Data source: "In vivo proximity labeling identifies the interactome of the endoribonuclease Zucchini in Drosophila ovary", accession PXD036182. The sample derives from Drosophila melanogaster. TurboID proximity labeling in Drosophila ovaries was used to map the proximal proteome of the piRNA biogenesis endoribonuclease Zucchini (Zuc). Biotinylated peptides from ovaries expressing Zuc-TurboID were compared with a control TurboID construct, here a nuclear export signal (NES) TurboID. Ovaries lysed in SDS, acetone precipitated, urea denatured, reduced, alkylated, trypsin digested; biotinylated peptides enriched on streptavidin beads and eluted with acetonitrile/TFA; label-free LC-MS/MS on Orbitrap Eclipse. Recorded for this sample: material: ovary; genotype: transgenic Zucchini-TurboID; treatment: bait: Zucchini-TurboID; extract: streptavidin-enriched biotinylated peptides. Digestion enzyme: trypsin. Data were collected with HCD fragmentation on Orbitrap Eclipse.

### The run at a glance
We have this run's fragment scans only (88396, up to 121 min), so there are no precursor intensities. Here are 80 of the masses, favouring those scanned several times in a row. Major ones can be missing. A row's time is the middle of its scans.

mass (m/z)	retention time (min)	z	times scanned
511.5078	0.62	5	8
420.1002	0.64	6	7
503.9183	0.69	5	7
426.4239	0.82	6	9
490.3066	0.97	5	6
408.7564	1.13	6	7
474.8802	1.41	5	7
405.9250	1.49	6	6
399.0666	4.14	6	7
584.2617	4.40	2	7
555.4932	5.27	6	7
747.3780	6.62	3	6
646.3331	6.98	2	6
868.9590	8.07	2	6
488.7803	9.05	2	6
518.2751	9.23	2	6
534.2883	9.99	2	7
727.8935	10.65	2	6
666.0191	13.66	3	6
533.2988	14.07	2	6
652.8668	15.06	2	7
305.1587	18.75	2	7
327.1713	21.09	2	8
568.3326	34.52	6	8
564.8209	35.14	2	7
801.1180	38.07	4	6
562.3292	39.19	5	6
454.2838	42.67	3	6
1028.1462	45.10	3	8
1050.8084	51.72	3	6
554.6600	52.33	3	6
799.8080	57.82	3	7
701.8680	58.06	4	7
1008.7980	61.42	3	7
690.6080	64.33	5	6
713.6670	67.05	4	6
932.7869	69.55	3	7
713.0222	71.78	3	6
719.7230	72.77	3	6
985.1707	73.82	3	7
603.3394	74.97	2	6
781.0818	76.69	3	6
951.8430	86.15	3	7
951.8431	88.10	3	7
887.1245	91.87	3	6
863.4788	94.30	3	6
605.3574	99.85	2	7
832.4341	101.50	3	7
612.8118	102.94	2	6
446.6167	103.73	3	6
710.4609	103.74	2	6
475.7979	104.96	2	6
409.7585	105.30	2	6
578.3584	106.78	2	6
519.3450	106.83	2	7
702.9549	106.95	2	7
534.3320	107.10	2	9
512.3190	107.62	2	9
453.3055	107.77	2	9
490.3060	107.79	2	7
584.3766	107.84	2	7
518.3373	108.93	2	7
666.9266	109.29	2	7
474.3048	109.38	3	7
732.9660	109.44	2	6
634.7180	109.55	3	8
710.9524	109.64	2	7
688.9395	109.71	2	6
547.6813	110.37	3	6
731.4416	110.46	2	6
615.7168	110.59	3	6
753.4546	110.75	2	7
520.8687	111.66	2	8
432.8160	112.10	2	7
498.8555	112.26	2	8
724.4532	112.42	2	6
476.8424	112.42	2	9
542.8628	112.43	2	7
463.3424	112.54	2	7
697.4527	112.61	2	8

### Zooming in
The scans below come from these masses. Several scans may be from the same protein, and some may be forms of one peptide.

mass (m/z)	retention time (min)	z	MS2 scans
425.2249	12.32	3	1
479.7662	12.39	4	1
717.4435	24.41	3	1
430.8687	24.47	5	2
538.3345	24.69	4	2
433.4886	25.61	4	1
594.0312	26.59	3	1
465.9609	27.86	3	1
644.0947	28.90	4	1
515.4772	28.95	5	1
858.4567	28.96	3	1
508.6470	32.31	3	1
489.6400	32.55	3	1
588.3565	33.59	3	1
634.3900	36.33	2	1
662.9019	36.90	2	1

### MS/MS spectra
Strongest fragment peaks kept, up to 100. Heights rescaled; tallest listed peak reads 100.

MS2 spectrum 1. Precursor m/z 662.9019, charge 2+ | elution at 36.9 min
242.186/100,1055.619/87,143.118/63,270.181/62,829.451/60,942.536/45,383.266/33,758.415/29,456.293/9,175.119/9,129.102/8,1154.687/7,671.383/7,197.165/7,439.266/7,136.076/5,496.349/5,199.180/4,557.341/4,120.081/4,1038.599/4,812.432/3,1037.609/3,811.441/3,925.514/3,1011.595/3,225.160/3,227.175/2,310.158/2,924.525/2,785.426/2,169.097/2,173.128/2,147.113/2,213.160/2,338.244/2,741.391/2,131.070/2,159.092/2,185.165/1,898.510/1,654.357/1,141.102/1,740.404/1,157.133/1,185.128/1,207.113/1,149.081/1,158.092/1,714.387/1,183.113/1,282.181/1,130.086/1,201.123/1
Peptide: (+57.02)-LVLIASNTPALR (very likely, 85%)
Labelled peaks: int(PA-CO) = 141.102; a(1) = 143.118; int(IA-CO) = 157.133; y(1)-NH3 = 158.092; int(PA) = 169.097; y(1) = 175.119; int(IA) = 185.128; int(VL-CO) = 185.165; int(LI-CO) = 199.180; int(VL) = 213.160; int(LI) = 227.175; a(2) = 242.186; b(2) = 270.181; int(PAL) = 282.181; b(3) = 383.266; y(4)-NH3 = 439.266; y(4) = 456.293; b(4) = 496.349; y(5) = 557.341; y(6)-NH3 = 654.357; y(6) = 671.383; y(7)-H2O = 740.404; y(7)-NH3 = 741.391; y(7) = 758.415; y(8)-H2O = 811.441; y(8)-NH3 = 812.432; y(8) = 829.451; y(9)-H2O = 924.525; y(9)-NH3 = 925.514; y(9) = 942.536; y(10)-NH3 = 1038.599; y(10) = 1055.619; y(11) = 1154.687

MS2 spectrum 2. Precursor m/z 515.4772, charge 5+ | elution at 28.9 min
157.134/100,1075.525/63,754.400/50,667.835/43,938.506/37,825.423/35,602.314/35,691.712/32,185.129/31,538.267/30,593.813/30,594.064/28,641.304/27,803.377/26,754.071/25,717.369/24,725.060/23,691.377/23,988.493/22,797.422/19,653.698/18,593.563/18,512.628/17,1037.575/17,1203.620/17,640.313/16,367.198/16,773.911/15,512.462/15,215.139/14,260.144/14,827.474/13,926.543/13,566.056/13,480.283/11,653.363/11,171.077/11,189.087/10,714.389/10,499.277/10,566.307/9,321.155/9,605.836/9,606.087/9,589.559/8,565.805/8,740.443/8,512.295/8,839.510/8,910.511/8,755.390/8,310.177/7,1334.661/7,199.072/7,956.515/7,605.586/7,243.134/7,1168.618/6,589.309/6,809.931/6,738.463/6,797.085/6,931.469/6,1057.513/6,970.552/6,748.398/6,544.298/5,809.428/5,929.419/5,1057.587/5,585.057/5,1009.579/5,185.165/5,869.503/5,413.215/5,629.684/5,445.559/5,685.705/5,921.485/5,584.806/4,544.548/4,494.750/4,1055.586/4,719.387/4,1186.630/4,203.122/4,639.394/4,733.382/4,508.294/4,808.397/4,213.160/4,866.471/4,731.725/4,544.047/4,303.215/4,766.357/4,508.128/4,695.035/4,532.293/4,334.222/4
Peptide: ALESTNARLALVMKSGKYC(+57.02)LGYK (near certain, 99%)
Labelled peaks: a(2) = 157.134; int(ST-H2O) = 171.077; b(2) = 185.129; int(LV-CO) = 185.165; int(ST) = 189.087; int(LV) = 213.160; int(LE-CO) = 215.139; int(LE) = 243.134; int(MK) = 260.144; y(2) = 310.177; y(3) = 367.198; b(8)-H2O++ = 413.215; y(11)+++ = 445.559; y(4) = 480.283; y(8)++ = 494.750; y(9)++ = 538.267; y(10)++ = 602.314; y(16)+++ = 629.684; y(5) = 640.313; y(17)+++ = 653.363; y(17)+++ iso1 = 653.698; y(11)++ = 667.835; y(18)+++ = 691.377; y(18)+++ iso1 = 691.712; y(12)++ = 717.369; y(19)+++ = 725.060; y(20)+++ = 754.071; y(20)+++ iso1 = 754.400; y(13)++ = 773.911; y(21)+++ = 797.085; y(6) = 803.377; y(14)++ = 809.428; y(14)++ iso1 = 809.931; b(8)-H2O = 825.423; y(7) = 931.469; b(9)-H2O = 938.506; b(9) = 956.515; y(8) = 988.493; y(9)-H2O = 1057.513; y(9) = 1075.525; y(10) = 1203.620; y(11) = 1334.661

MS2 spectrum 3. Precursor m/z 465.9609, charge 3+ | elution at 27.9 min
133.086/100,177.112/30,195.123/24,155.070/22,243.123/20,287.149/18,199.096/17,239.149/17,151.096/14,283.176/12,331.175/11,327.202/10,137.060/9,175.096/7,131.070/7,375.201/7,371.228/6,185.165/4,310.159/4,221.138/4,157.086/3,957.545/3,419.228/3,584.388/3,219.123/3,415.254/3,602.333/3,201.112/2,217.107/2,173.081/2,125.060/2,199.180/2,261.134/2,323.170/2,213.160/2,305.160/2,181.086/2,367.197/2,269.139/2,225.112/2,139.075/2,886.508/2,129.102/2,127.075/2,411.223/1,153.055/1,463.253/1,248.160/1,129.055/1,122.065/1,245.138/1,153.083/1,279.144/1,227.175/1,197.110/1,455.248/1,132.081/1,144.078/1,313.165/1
Peptide: LVLIASNTPALRK (very likely, 90%)
Labelled peaks: y(1)-H2O = 129.102; a(2) = 185.165; b(2) = 213.160; y(5) = 584.388; y(8) = 886.508; y(9) = 957.545

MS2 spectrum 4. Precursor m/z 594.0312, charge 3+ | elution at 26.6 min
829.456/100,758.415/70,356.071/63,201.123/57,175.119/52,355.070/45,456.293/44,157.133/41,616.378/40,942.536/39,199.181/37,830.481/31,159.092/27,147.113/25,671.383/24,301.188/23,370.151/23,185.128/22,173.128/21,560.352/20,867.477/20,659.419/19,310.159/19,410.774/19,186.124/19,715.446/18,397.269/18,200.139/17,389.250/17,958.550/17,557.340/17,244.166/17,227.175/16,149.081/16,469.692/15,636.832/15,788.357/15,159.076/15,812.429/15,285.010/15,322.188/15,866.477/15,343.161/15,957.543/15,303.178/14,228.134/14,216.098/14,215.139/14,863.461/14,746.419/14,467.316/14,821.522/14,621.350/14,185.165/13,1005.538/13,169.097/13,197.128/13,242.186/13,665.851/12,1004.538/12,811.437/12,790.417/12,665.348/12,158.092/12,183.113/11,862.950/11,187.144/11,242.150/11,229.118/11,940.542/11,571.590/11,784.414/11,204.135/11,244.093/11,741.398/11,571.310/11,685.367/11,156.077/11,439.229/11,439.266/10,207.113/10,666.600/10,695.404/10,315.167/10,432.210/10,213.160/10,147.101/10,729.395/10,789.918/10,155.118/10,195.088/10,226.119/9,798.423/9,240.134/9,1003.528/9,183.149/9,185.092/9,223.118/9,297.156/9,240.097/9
Against scan 1, the neutral mass is about 455.28 Da heavier. Shared peaks include scan 1's y(1), y(4), y(5), y(6), y(7), y(8) and y(9).
Peptide: QGKAKLVLIASNTPALR (very likely, 90%)
Labelled peaks: b(3)-NH3++ = 149.081; a(2) = 158.092; y(1) = 175.119; b(3)-NH3 = 297.156; b(8)-H2O++ = 410.774; y(4)-NH3 = 439.266; y(4) = 456.293; b(9)-H2O++ = 467.316; y(5) = 557.340; y(6) = 671.383; y(7) = 758.415; y(8)-H2O = 811.437; y(8)-NH3 = 812.429; b(8)-NH3 = 821.522; y(8) = 829.456; y(9) = 942.536
Probable second peptide in the scan: DLQNVNITLR [z=2] - b(2) = 229.118; y(3) = 389.250; y(5) = 616.378; y(6) = 715.446; y(8) = 957.543

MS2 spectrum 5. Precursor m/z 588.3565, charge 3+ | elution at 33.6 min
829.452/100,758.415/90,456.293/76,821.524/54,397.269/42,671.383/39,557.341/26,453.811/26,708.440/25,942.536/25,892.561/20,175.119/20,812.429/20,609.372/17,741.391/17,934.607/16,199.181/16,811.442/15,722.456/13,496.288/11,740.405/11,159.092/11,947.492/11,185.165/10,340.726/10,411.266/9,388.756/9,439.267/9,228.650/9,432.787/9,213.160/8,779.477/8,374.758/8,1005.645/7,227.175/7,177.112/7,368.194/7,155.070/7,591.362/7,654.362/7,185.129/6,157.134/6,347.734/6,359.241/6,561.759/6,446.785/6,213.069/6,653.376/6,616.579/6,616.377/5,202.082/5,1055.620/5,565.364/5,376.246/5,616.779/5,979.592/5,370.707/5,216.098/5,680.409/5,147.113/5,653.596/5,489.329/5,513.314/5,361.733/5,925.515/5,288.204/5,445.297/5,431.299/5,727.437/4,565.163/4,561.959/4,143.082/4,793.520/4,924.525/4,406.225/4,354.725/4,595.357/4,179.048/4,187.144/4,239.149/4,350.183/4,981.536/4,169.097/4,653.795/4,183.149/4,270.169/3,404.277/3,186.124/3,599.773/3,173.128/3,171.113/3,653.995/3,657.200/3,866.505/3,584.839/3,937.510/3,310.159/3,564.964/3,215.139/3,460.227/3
Compared with scan 4, the neutral mass is about 17.02 Da lighter. Shared peaks include that scan's y(1), y(4), y(5), y(6), y(7), y(8) and y(9).
Peptide: (-17.03)-QGKAKLVLIASNTPALR (near certain, 99%)
Labelled peaks: int(IA-CO) = 157.134; int(PA) = 169.097; y(1) = 175.119; int(IA) = 185.129; int(LV-CO) = 185.165; int(GK) = 186.124; int(LI-CO) = 199.181; int(SN) = 202.082; int(LV) = 213.160; int(NT) = 216.098; int(LI) = 227.175; y(4)++ = 228.650; y(5)-H2O++ = 270.169; y(2) = 288.204; b(4)-H2O = 350.183; b(7)++ = 354.725; y(3) = 359.241; b(4) = 368.194; y(7)-H2O++ = 370.707; y(8)-H2O++ = 406.225; b(8)++ = 411.266; y(4)-NH3 = 439.267; y(4) = 456.293; b(5) = 496.288; y(5) = 557.341; b(6)-H2O = 591.362; b(6) = 609.372; y(6)-H2O = 653.376; y(6)-NH3 = 654.362; y(6) = 671.383; b(7) = 708.440; y(7)-H2O = 740.405; y(7)-NH3 = 741.391; y(7) = 758.415; y(8)-H2O = 811.442; y(8)-NH3 = 812.429; b(8) = 821.524; y(8) = 829.452; y(9)-H2O = 924.525; y(9)-NH3 = 925.515; b(9) = 934.607; y(9) = 942.536; b(10) = 1005.645; y(10) = 1055.620

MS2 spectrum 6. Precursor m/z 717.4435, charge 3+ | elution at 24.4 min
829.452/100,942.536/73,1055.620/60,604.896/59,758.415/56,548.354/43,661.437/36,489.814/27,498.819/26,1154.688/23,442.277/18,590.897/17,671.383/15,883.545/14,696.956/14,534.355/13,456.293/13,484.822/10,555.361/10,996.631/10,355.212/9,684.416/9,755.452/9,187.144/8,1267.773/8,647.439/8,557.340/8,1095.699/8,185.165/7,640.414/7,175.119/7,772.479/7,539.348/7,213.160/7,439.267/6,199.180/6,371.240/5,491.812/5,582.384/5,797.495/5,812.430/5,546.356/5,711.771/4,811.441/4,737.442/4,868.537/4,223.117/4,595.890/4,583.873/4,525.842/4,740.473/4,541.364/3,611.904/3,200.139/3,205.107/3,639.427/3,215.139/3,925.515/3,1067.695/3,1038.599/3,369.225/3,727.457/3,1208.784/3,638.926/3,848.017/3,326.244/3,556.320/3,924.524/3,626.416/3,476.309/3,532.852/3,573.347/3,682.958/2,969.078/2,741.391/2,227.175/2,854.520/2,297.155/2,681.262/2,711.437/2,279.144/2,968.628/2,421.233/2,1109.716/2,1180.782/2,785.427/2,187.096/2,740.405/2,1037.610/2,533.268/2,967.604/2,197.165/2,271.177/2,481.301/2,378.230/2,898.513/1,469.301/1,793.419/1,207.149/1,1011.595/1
Relative to scan 4, this peptide measures about 370.24 Da heavier. The peaks in common include that scan's y(1), y(4), y(5), y(6), y(7), y(8) and y(9).
Peptide: TLRQGKAKLVLIASNTPALR (near certain, 99%)
Labelled peaks: y(1) = 175.119; int(LV-CO) = 185.165; a(2) = 187.144; int(LI-CO) = 199.180; int(KA) = 200.139; int(LV) = 213.160; b(2) = 215.139; int(LI) = 227.175; y(2)-NH3 = 271.177; int(LVL) = 326.244; b(7)-H2O++ = 369.225; b(3) = 371.240; b(7)++ = 378.230; y(4)-NH3 = 439.267; b(8)++ = 442.277; y(4) = 456.293; b(9)-H2O++ = 489.814; b(9)++ = 498.819; b(10)-H2O++ = 539.348; b(10)++ = 548.354; b(5) = 556.320; y(5) = 557.340; b(11)-H2O++ = 595.890; b(11)++ = 604.896; b(12)++ = 661.437; y(6) = 671.383; b(6) = 684.416; b(13)++ = 696.956; precursor-H2O+++ = 711.437; precursor-NH3+++ = 711.771; a(7) = 727.457; b(7)-H2O = 737.442; y(7)-H2O = 740.405; b(14)++ = 740.473; y(7)-NH3 = 741.391; b(7) = 755.452; y(7) = 758.415; b(15)++ = 797.495; y(8)-H2O = 811.441; y(8)-NH3 = 812.430; y(8) = 829.452; b(16)++ = 848.017; b(8) = 883.545; y(9)-H2O = 924.524; y(9)-NH3 = 925.515; y(9) = 942.536; b(9) = 996.631; y(10)-H2O = 1037.610; y(10)-NH3 = 1038.599; y(10) = 1055.620; b(10) = 1095.699; y(11) = 1154.688; a(11) = 1180.782; b(11) = 1208.784; y(12) = 1267.773

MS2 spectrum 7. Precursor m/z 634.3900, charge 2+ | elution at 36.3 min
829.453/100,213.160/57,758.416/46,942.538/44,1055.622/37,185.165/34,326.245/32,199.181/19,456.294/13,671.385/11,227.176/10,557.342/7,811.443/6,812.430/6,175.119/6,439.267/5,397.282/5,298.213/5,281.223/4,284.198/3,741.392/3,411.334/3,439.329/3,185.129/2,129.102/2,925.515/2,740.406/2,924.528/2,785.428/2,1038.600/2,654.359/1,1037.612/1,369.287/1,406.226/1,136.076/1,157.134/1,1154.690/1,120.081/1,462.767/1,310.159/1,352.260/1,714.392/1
Against scan 1, this peptide measures about 57.02 Da lighter. The peaks in common include that scan's y(4), y(5), y(6), y(7), y(8), y(9), y(10) and y(11). Moved by the same mass: that scan's b(2) to 213.160, b(3) to 326.245, b(4) to 439.329.
Peptide: LVLIASNTPALR (near certain, 99%)
Labelled peaks: int(IA-CO) = 157.134; y(1) = 175.119; int(IA) = 185.129; a(2) = 185.165; int(LI-CO) = 199.181; b(2) = 213.160; int(LI) = 227.176; int(LIA) = 298.213; b(3) = 326.245; int(VLIA) = 397.282; y(8)-H2O++ = 406.226; a(4) = 411.334; y(4)-NH3 = 439.267; b(4) = 439.329; y(4) = 456.294; y(9)-H2O++ = 462.767; y(5) = 557.342; y(6)-NH3 = 654.359; y(6) = 671.385; y(7)-H2O = 740.406; y(7)-NH3 = 741.392; y(7) = 758.416; y(8)-H2O = 811.443; y(8)-NH3 = 812.430; y(8) = 829.453; y(9)-H2O = 924.528; y(9)-NH3 = 925.515; y(9) = 942.538; y(10)-H2O = 1037.612; y(10)-NH3 = 1038.600; y(10) = 1055.622; y(11) = 1154.690

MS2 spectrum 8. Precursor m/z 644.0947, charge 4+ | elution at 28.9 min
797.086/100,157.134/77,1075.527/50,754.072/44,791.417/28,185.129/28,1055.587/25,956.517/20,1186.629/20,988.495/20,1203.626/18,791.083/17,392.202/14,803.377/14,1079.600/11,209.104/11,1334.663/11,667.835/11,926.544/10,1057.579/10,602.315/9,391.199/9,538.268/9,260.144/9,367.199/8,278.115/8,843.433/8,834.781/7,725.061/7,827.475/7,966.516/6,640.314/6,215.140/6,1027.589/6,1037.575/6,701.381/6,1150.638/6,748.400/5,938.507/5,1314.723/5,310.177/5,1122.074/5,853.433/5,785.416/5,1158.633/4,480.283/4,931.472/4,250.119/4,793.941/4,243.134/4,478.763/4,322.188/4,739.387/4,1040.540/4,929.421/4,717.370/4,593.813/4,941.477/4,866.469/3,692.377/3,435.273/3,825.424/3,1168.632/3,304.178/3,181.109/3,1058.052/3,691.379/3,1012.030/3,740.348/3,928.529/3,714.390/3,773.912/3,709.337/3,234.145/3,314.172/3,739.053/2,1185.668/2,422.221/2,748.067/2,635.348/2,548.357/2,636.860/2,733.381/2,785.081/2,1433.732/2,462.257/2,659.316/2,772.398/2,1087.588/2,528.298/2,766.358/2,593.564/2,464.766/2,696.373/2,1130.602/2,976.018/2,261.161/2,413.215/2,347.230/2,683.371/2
The same neutral mass as scan 2, at another charge and at about the same time. Recurring here: scan 2's y(11), y(11)++, y(12)++, y(13)++, y(18)+++, y(19)+++, y(20)+++ and y(21)+++.
Peptide: ALESTNARLALVMKSGKYC(+57.02)LGYK (very likely, 95%)
Labelled peaks: a(2) = 157.134; b(2) = 185.129; int(LE-CO) = 215.140; int(LE) = 243.134; int(MK) = 260.144; y(2) = 310.177; b(3) = 314.172; y(3) = 367.199; b(8)-H2O++ = 413.215; b(8)++ = 422.221; b(9)++ = 478.763; y(4) = 480.283; y(9)++ = 538.268; y(10)++ = 602.315; y(5) = 640.314; y(11)-NH3++ = 659.316; y(11)++ = 667.835; y(18)+++ = 691.379; y(12)++ = 717.370; y(19)+++ = 725.061; y(20)+++ = 754.072; y(13)++ = 773.912; y(21)+++ = 797.086; y(6) = 803.377; b(8)-H2O = 825.424; y(22)+++ = 834.781; b(8) = 843.433; a(9) = 928.529; y(7) = 931.472; b(9)-H2O = 938.507; b(9) = 956.517; y(8) = 988.495; y(9) = 1075.527; y(20)++ = 1130.602; y(10) = 1203.626; y(11) = 1334.663; y(12) = 1433.732
Probable second peptide in the scan: HALIIYDDLSK [z=2] - b(2) = 209.104; y(2) = 234.145; b(3) = 322.188; y(3) = 347.230; b(4) = 435.273; y(4) = 462.257; b(5) = 548.357; y(6) = 740.348; y(7) = 853.433; b(8) = 941.477; y(8) = 966.516; y(9) = 1079.600; y(10) = 1150.638

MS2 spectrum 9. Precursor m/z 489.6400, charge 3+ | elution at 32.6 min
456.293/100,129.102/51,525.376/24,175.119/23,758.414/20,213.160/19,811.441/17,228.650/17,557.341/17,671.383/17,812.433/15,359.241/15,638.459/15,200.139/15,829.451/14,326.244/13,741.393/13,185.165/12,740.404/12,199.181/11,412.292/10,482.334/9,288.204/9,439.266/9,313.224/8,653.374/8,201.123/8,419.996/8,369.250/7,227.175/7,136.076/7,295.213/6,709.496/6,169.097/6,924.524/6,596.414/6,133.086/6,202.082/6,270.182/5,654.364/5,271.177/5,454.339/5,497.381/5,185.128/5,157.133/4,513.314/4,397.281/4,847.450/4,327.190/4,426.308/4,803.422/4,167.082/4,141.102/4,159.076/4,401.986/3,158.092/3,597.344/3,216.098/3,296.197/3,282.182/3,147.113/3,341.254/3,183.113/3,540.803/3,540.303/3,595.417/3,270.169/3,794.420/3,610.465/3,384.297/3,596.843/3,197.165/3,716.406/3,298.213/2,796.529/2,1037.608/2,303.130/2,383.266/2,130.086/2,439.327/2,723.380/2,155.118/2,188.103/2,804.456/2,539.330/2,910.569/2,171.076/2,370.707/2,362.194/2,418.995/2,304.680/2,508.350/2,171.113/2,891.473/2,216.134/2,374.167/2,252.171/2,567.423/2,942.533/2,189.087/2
Relative to scan 1, the neutral mass is about 142.11 Da heavier. The peaks in common include that scan's y(1), y(4), y(5), y(6), y(7), y(8) and y(9). Moved by the same mass: scan 1's b(2) to 412.292 (b(4) here), b(3) to 525.376 (b(5) here), b(4) to 638.459 (b(6) here).
Peptide: AKLVLIASNTPALR (near certain, 98%)
Labelled peaks: int(PA-CO) = 141.102; int(IA-CO) = 157.133; y(1)-NH3 = 158.092; int(AS) = 159.076; int(PA) = 169.097; y(1) = 175.119; b(2)-NH3 = 183.113; int(IA) = 185.128; int(LV-CO) = 185.165; int(NT-CO) = 188.103; int(LI-CO) = 199.181; b(2) = 200.139; int(SN) = 202.082; int(LV) = 213.160; int(NT) = 216.098; int(LI) = 227.175; y(4)++ = 228.650; y(5)-H2O++ = 270.169; y(2)-NH3 = 271.177; int(PAL) = 282.182; y(2) = 288.204; b(3)-H2O = 295.213; b(3)-NH3 = 296.197; int(LIA) = 298.213; int(SNT) = 303.130; b(3) = 313.224; int(LVL) = 326.244; y(6)-H2O++ = 327.190; int(KLV) = 341.254; y(3) = 359.241; y(7)-H2O++ = 370.707; int(ASNT) = 374.167; a(4) = 384.297; int(VLIA) = 397.281; b(4) = 412.292; y(4)-NH3 = 439.266; int(LVLI) = 439.327; int(KLVL) = 454.339; y(4) = 456.293; a(5) = 497.381; b(5)-NH3 = 508.350; b(5) = 525.376; y(5)-H2O = 539.330; y(5) = 557.341; a(6) = 610.465; b(6) = 638.459; y(6)-H2O = 653.374; y(6) = 671.383; b(7) = 709.496; y(7)-H2O = 740.404; y(7)-NH3 = 741.393; y(7) = 758.414; b(8) = 796.529; y(8)-H2O = 811.441; y(8)-NH3 = 812.433; y(8) = 829.451; b(9) = 910.569; y(9)-H2O = 924.524; y(9) = 942.533; y(10)-H2O = 1037.608

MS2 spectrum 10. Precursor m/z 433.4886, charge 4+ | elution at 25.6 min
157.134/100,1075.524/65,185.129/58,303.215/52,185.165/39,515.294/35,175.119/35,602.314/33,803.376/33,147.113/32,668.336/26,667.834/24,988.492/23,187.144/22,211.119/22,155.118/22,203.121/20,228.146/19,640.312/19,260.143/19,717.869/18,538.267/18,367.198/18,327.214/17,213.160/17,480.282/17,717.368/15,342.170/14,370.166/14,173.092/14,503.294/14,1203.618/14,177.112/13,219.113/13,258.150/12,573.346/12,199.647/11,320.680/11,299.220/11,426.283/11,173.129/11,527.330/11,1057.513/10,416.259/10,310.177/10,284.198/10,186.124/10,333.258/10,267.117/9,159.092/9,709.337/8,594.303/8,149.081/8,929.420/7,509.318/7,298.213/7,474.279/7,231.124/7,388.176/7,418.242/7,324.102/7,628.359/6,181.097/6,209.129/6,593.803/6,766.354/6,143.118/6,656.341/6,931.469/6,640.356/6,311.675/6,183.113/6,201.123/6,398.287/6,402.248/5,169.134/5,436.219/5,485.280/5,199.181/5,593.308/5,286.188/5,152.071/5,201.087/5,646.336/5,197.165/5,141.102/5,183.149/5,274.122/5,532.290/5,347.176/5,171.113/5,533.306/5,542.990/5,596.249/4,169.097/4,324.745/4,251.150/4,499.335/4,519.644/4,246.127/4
Against scan 2, the neutral mass is about 842.42 Da lighter. Recurring here: that scan's y(7), y(8), y(9), y(9)++, y(10), y(10)++, y(11)++ and y(12)++.
Peptide: LALVMKSGKYC(+57.02)LGYK (near certain, 99%)
Labelled peaks: y(1) = 147.113; a(2) = 157.134; b(2) = 185.129; int(ALV) = 284.198; b(3) = 298.213; y(2) = 310.177; int(MKS) = 347.176; y(3) = 367.198; int(SGKY) = 436.219; y(4) = 480.282; y(9)++ = 538.267; y(10)-H2O++ = 593.308; y(10)-NH3++ = 593.803; y(10)-NH3++ iso1 = 594.303; y(10)++ = 602.314; y(5) = 640.312; y(11)++ = 667.834; y(11)++ iso1 = 668.336; y(12)++ = 717.368; y(12)++ iso1 = 717.869; y(6) = 803.376; y(7) = 931.469; y(8) = 988.492; y(9)-H2O = 1057.513; y(9) = 1075.524; y(10) = 1203.618

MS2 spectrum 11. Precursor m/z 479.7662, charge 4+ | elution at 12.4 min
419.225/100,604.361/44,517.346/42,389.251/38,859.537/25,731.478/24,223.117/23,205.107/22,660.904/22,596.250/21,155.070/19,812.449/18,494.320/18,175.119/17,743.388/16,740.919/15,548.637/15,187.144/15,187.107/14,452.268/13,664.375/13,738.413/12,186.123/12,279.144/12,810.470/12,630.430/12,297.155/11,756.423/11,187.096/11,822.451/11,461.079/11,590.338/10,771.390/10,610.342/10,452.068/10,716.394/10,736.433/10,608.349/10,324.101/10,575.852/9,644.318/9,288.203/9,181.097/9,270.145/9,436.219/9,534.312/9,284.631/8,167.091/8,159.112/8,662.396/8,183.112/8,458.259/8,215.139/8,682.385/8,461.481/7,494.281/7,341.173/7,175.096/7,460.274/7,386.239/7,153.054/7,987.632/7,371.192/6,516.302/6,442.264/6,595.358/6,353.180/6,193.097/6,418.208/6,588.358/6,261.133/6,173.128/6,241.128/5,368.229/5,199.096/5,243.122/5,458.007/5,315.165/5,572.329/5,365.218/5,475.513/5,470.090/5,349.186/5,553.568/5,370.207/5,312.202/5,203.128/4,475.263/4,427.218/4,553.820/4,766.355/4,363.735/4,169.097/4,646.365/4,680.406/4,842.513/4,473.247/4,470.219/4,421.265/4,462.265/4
Peptide: SGKYC(+57.02)LGYKQTLKTLR (near certain, 99%)
Labelled peaks: y(1) = 175.119; y(3)-H2O++ = 186.123; y(2) = 288.203; int(GKY) = 349.186; b(9)+++ = 353.180; y(3) = 389.251; b(4)-H2O = 418.208; y(7)-H2O++ = 421.265; b(4) = 436.219; y(15)++++ = 458.007; y(15)++++ iso1 = 458.259; precursor-H2O++++ = 475.263; precursor-NH3++++ = 475.513; y(12)+++ = 494.281; y(8)++ = 494.320; y(4) = 517.346; y(13)+++ = 548.637; y(9)++ = 575.852; y(10)-H2O++ = 595.358; b(5) = 596.250; y(10)++ = 604.361; y(15)+++ = 610.342; y(5) = 630.430; y(11)++ = 660.904; y(6) = 731.478; y(12)++ = 740.919; b(7) = 766.355; y(13)++ = 822.451; y(7)-NH3 = 842.513; y(7) = 859.537; y(8) = 987.632

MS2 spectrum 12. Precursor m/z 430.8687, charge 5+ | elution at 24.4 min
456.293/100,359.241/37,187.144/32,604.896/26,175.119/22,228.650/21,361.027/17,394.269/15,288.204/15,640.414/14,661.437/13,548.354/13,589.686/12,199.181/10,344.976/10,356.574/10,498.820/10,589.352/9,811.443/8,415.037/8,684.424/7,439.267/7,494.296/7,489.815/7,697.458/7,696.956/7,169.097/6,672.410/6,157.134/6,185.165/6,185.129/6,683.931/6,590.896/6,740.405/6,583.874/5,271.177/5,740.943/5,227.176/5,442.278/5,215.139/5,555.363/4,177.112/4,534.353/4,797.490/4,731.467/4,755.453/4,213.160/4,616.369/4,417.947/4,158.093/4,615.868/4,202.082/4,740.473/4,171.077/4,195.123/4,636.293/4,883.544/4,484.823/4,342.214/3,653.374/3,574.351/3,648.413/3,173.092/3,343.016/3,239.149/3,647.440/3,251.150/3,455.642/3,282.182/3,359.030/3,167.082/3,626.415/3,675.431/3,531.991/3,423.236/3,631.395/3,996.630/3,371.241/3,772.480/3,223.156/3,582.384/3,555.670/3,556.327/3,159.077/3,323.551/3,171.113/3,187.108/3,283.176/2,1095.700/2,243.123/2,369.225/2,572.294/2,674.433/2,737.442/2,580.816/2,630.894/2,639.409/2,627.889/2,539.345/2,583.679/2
The same neutral mass as scan 6, at another charge and at about the same time. The peaks in common include that scan's b(10)++, b(11)++, b(12)++, b(13)++, b(14)++, b(15)++, y(1) and y(4).
Peptide: TLRQGKAKLVLIASNTPALR (near certain, 99%)
Labelled peaks: int(IA-CO) = 157.134; y(1)-NH3 = 158.093; int(AS) = 159.077; int(PA) = 169.097; y(1) = 175.119; int(IA) = 185.129; int(LV-CO) = 185.165; a(2) = 187.144; int(LI-CO) = 199.181; int(SN) = 202.082; int(LV) = 213.160; b(2) = 215.139; int(LI) = 227.176; y(4)++ = 228.650; y(2)-NH3 = 271.177; int(PAL) = 282.182; y(2) = 288.204; y(3)-NH3 = 342.214; y(3) = 359.241; b(7)-H2O++ = 369.225; b(3) = 371.241; y(4)-NH3 = 439.267; b(8)++ = 442.278; y(4) = 456.293; b(9)-H2O++ = 489.815; b(9)++ = 498.820; b(10)-H2O++ = 539.345; b(10)++ = 548.354; b(5) = 556.327; b(11)++ = 604.896; y(6)-H2O = 653.374; b(12)++ = 661.437; b(13)++ = 696.956; b(13)++ iso1 = 697.458; b(14)-H2O++ = 731.467; b(7)-H2O = 737.442; y(7)-H2O = 740.405; b(14)++ = 740.473; b(7) = 755.453; b(15)++ = 797.490; y(8)-H2O = 811.443; b(8) = 883.544; b(9) = 996.630; b(10) = 1095.700

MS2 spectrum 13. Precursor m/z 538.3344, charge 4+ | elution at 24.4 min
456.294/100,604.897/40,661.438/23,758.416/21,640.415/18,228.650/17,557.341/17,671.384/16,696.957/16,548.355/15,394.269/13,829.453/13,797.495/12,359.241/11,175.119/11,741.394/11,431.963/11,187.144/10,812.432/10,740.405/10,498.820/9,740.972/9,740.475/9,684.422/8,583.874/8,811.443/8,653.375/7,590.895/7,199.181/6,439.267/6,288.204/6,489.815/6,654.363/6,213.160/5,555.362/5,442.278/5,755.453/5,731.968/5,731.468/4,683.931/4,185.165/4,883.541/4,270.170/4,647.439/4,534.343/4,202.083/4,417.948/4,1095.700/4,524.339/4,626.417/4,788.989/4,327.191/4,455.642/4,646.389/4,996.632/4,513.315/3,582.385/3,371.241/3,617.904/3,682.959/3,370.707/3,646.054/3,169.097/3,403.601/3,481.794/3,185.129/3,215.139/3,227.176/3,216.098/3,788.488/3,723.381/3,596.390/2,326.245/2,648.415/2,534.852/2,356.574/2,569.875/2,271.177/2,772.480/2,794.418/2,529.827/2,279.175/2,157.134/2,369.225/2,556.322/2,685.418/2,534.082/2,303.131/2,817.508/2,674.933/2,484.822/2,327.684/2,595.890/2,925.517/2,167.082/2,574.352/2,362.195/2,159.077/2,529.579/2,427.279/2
Same neutral mass as scan 6, in a different charge state and at about the same time. The peaks in common include scan 6's b(14)++, b(15)++, y(1), y(4), y(5), y(6), y(7) and y(8).
Peptide: TLRQGKAKLVLIASNTPALR (near certain, 99%)
Labelled peaks: int(IA-CO) = 157.134; int(AS) = 159.077; int(PA) = 169.097; y(1) = 175.119; int(IA) = 185.129; int(LV-CO) = 185.165; a(2) = 187.144; int(LI-CO) = 199.181; int(SN) = 202.083; int(LV) = 213.160; b(2) = 215.139; int(NT) = 216.098; int(LI) = 227.176; y(4)++ = 228.650; y(5)-H2O++ = 270.170; y(2)-NH3 = 271.177; y(5)++ = 279.175; y(2) = 288.204; int(SNT) = 303.131; int(LVL) = 326.245; y(6)-H2O++ = 327.191; y(6)-NH3++ = 327.684; y(3) = 359.241; b(7)-H2O++ = 369.225; y(7)-H2O++ = 370.707; b(3) = 371.241; b(11)+++ = 403.601; y(4)-NH3 = 439.267; b(8)++ = 442.278; y(4) = 456.294; b(9)-H2O++ = 489.815; b(9)++ = 498.820; precursor-NH3++++ = 534.082; b(10)++ = 548.355; b(5) = 556.322; y(5) = 557.341; b(11)-H2O++ = 595.890; b(11)-H2O++ iso1 = 596.390; b(11)++ = 604.897; y(6)-H2O = 653.375; y(6)-NH3 = 654.363; b(12)++ = 661.438; y(6) = 671.384; b(6) = 684.422; b(13)++ = 696.957; b(14)-H2O++ = 731.468; b(14)-H2O++ iso1 = 731.968; y(7)-H2O = 740.405; b(14)++ = 740.475; b(14)++ iso1 = 740.972; y(7)-NH3 = 741.394; b(7) = 755.453; y(7) = 758.416; b(15)-H2O++ = 788.488; b(15)-NH3++ = 788.989; b(15)++ = 797.495; y(8)-H2O = 811.443; y(8)-NH3 = 812.432; y(16)-H2O++ = 817.508; y(8) = 829.453; b(8) = 883.541; y(9)-NH3 = 925.517; b(9) = 996.632; b(10) = 1095.700

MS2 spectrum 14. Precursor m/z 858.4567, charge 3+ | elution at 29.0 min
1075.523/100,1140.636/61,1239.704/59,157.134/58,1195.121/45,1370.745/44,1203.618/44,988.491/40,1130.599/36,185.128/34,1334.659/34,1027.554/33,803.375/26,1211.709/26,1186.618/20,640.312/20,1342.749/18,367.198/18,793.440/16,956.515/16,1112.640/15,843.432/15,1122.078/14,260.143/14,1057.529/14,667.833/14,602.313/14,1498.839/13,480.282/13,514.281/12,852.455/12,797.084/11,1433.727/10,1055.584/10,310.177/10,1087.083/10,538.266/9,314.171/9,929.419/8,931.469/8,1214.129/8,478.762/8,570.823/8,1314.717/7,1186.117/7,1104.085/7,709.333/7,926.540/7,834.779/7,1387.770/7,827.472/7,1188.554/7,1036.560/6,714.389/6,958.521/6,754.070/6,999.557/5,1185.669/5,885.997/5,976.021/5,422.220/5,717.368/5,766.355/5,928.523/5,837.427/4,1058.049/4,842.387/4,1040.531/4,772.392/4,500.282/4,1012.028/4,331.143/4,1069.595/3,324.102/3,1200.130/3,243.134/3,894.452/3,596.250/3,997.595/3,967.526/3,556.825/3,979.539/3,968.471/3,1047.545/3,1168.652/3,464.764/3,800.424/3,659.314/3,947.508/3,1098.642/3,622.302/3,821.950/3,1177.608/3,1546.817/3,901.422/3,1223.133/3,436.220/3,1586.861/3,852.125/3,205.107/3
The same neutral mass as scan 2, at another charge and at about the same time. Shared peaks include scan 2's y(9)++, y(10), y(10)++, y(11), y(11)++, y(12)++, y(20)+++ and y(21)+++.
Peptide: ALESTNARLALVMKSGKYC(+57.02)LGYK (near certain, 99%)
Labelled peaks: a(2) = 157.134; b(2) = 185.128; int(LE) = 243.134; int(MK) = 260.143; y(2) = 310.177; b(3) = 314.171; int(YC(+57.02)) = 324.102; int(C(+57.02)LG) = 331.143; y(3) = 367.198; b(8)++ = 422.220; int(SGKY) = 436.220; b(9)++ = 478.762; y(4) = 480.282; b(10)++ = 514.281; y(9)++ = 538.266; b(11)++ = 570.823; y(10)++ = 602.313; y(5) = 640.312; y(11)-NH3++ = 659.314; y(11)++ = 667.833; y(12)++ = 717.368; y(20)+++ = 754.070; b(15)++ = 793.440; y(21)+++ = 797.084; y(14)-H2O++ = 800.424; y(6) = 803.375; b(16)++ = 821.950; y(22)+++ = 834.779; b(8) = 843.432; precursor-H2O+++ = 852.455; b(17)++ = 885.997; a(9) = 928.523; y(7) = 931.469; b(9) = 956.515; b(18)-H2O++ = 958.521; b(18)++ = 967.526; y(17)++ = 979.539; y(8) = 988.491; a(10) = 999.557; b(10) = 1027.554; y(18)++ = 1036.560; b(19)++ = 1047.545; y(9) = 1075.523; y(19)++ = 1087.083; b(20)++ = 1104.085; a(11) = 1112.640; y(20)-NH3++ = 1122.078; y(20)++ = 1130.599; b(11) = 1140.636; y(21)-H2O++ = 1186.117; y(21)-NH3++ = 1186.618; y(21)++ = 1195.121; y(10) = 1203.618; a(12) = 1211.709; b(22)++ = 1214.129; b(12) = 1239.704; y(11) = 1334.659; a(13) = 1342.749; b(13) = 1370.745; y(12) = 1433.727; b(14) = 1498.839; y(13) = 1546.817

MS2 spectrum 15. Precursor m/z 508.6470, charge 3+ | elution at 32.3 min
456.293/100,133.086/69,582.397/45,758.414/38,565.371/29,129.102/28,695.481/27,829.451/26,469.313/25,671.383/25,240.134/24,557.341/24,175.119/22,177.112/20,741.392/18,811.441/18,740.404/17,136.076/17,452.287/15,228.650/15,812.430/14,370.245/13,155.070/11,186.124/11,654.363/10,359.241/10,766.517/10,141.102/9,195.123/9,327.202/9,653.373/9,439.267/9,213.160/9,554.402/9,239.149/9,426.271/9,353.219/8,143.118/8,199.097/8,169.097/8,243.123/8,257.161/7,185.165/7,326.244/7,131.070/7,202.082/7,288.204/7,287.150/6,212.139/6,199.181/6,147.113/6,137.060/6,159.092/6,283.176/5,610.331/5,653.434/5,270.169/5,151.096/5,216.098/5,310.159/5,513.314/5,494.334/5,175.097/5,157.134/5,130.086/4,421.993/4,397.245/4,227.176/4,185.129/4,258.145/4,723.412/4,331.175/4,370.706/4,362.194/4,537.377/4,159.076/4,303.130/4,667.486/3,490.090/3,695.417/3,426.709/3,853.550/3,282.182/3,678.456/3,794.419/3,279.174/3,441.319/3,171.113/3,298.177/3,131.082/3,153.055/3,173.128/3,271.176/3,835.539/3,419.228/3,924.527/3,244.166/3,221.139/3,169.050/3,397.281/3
Against scan 9, this peptide measures about 57.02 Da heavier. The peaks in common include that scan's y(2), y(3), y(4), y(4)++, y(5), y(6), y(7) and y(8). Shifted by that mass: scan 9's b(2) to 257.161, b(3) to 370.245, b(4) to 469.313, b(5) to 582.397, b(6) to 695.481.
Peptide: (+57.02)-AKLVLIASNTPALR (likely, 65%); or AK(+57.02)LVLIASNTPALR (long shot, 10%)
Too few site-determining ions to place the modification firmly.
Labelled peaks for the first candidate: int(AS-CO) = 131.082; int(PA-CO) = 141.102; int(IA-CO) = 157.134; int(AS) = 159.076; int(PA) = 169.097; y(1) = 175.119; b(3)-NH3++ = 177.112; int(IA) = 185.129; int(LV-CO) = 185.165; int(LI-CO) = 199.181; int(SN) = 202.082; int(LV) = 213.160; int(NT) = 216.098; int(LI) = 227.176; y(4)++ = 228.650; b(2)-H2O = 239.149; b(2)-NH3 = 240.134; b(2) = 257.161; y(5)-H2O++ = 270.169; y(2)-NH3 = 271.176; y(5)++ = 279.174; int(PAL) = 282.182; y(2) = 288.204; int(SNT) = 303.130; int(LVL) = 326.244; b(3)-NH3 = 353.219; y(3) = 359.241; b(3) = 370.245; y(7)-H2O++ = 370.706; int(VLIA) = 397.281; y(4)-NH3 = 439.267; a(4) = 441.319; b(4)-NH3 = 452.287; y(4) = 456.293; b(4) = 469.313; a(5) = 554.402; y(5) = 557.341; b(5)-NH3 = 565.371; b(5) = 582.397; y(6)-H2O = 653.373; y(6)-NH3 = 654.363; a(6) = 667.486; y(6) = 671.383; b(6)-NH3 = 678.456; b(6) = 695.481; y(7)-H2O = 740.404; y(7)-NH3 = 741.392; y(7) = 758.414; b(7) = 766.517; y(8)-H2O = 811.441; y(8)-NH3 = 812.430; y(8) = 829.451; b(8)-H2O = 835.539; b(8) = 853.550; y(9)-H2O = 924.527

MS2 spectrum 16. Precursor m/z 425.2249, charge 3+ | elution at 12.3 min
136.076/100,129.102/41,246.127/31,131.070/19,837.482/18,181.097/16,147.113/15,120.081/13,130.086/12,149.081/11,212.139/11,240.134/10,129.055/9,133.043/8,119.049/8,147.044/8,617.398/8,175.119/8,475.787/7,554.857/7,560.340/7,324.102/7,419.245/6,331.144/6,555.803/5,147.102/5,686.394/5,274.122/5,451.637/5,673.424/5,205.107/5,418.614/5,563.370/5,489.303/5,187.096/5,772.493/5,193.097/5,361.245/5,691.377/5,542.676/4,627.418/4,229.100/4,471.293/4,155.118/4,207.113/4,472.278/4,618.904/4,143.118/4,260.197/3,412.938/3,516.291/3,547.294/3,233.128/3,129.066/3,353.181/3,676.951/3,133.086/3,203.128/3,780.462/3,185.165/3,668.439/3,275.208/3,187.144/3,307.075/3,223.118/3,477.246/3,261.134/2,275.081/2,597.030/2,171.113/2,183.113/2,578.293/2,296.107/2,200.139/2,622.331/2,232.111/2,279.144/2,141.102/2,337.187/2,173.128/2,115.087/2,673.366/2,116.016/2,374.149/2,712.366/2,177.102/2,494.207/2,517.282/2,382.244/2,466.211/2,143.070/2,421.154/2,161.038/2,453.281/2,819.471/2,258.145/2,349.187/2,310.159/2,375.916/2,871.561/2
Peptide: YC(+57.02)LGYKQTLK (near certain, 99%)
Labelled peaks: y(1)-H2O = 129.102; y(1)-NH3 = 130.086; immonium C(cam) = 133.043; immonium Y = 136.076; y(1) = 147.113; y(2) = 260.197; a(2) = 296.107; b(2) = 324.102; int(C(+57.02)LG) = 331.144; int(GYK) = 349.187; y(3) = 361.245; y(7)++ = 419.245; a(4) = 466.211; y(4)-H2O = 471.293; y(4)-NH3 = 472.278; y(8)++ = 475.787; int(GYKQ) = 477.246; y(4) = 489.303; b(4) = 494.207; y(9)-NH3++ = 547.294; y(9)++ = 555.803; y(5) = 617.398; y(6) = 780.462; y(7)-H2O = 819.471; y(7) = 837.482
Probable second peptide in the scan: GANC(+57.02)VVLGVEKK [z=3] - b(2) = 129.066; y(2) = 275.208; y(5) = 560.340; y(6) = 673.424; y(7) = 772.493; y(8) = 871.561

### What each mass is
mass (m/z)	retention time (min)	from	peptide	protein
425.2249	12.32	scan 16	YC(+57.02)LGYKQTLK	Large ribosomal subunit protein eL30 (B5RIJ9)
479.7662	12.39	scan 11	SGKYC(+57.02)LGYKQTLKTLR	Large ribosomal subunit protein eL30 (B5RIJ9)
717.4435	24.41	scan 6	TLRQGKAKLVLIASNTPALR	Large ribosomal subunit protein eL30 (B5RIJ9)
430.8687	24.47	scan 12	TLRQGKAKLVLIASNTPALR	Large ribosomal subunit protein eL30 (B5RIJ9)
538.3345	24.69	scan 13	TLRQGKAKLVLIASNTPALR	Large ribosomal subunit protein eL30 (B5RIJ9)
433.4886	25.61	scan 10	LALVMKSGKYC(+57.02)LGYK	Large ribosomal subunit protein eL30 (B5RIJ9)
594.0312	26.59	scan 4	QGKAKLVLIASNTPALR	Large ribosomal subunit protein eL30 (B5RIJ9)
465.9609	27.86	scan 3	LVLIASNTPALRK	Large ribosomal subunit protein eL30 (B5RIJ9)
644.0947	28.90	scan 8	ALESTNARLALVMKSGKYC(+57.02)LGYK	Large ribosomal subunit protein eL30 (B5RIJ9)
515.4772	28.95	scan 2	ALESTNARLALVMKSGKYC(+57.02)LGYK	Large ribosomal subunit protein eL30 (B5RIJ9)
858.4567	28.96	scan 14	ALESTNARLALVMKSGKYC(+57.02)LGYK	Large ribosomal subunit protein eL30 (B5RIJ9)
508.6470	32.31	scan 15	(+57.02)-AKLVLIASNTPALR (uncertain)	Large ribosomal subunit protein eL30 (B5RIJ9), if the peptide is right
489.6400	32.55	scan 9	AKLVLIASNTPALR	Large ribosomal subunit protein eL30 (B5RIJ9)
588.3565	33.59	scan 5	(-17.03)-QGKAKLVLIASNTPALR	Large ribosomal subunit protein eL30 (B5RIJ9)
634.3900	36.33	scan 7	LVLIASNTPALR	Large ribosomal subunit protein eL30 (B5RIJ9)
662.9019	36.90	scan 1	(+57.02)-LVLIASNTPALR	Large ribosomal subunit protein eL30 (B5RIJ9)

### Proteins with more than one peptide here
- Scans 1, 2, 3, 4, 5, 6, 7, 8, 9, 10, 11, 12, 13, 14 and 16: 9 peptides of Large ribosomal subunit protein eL30 (B5RIJ9). These scans cover residues 29-76 of its 130 residues. Scan 15 may belong here too.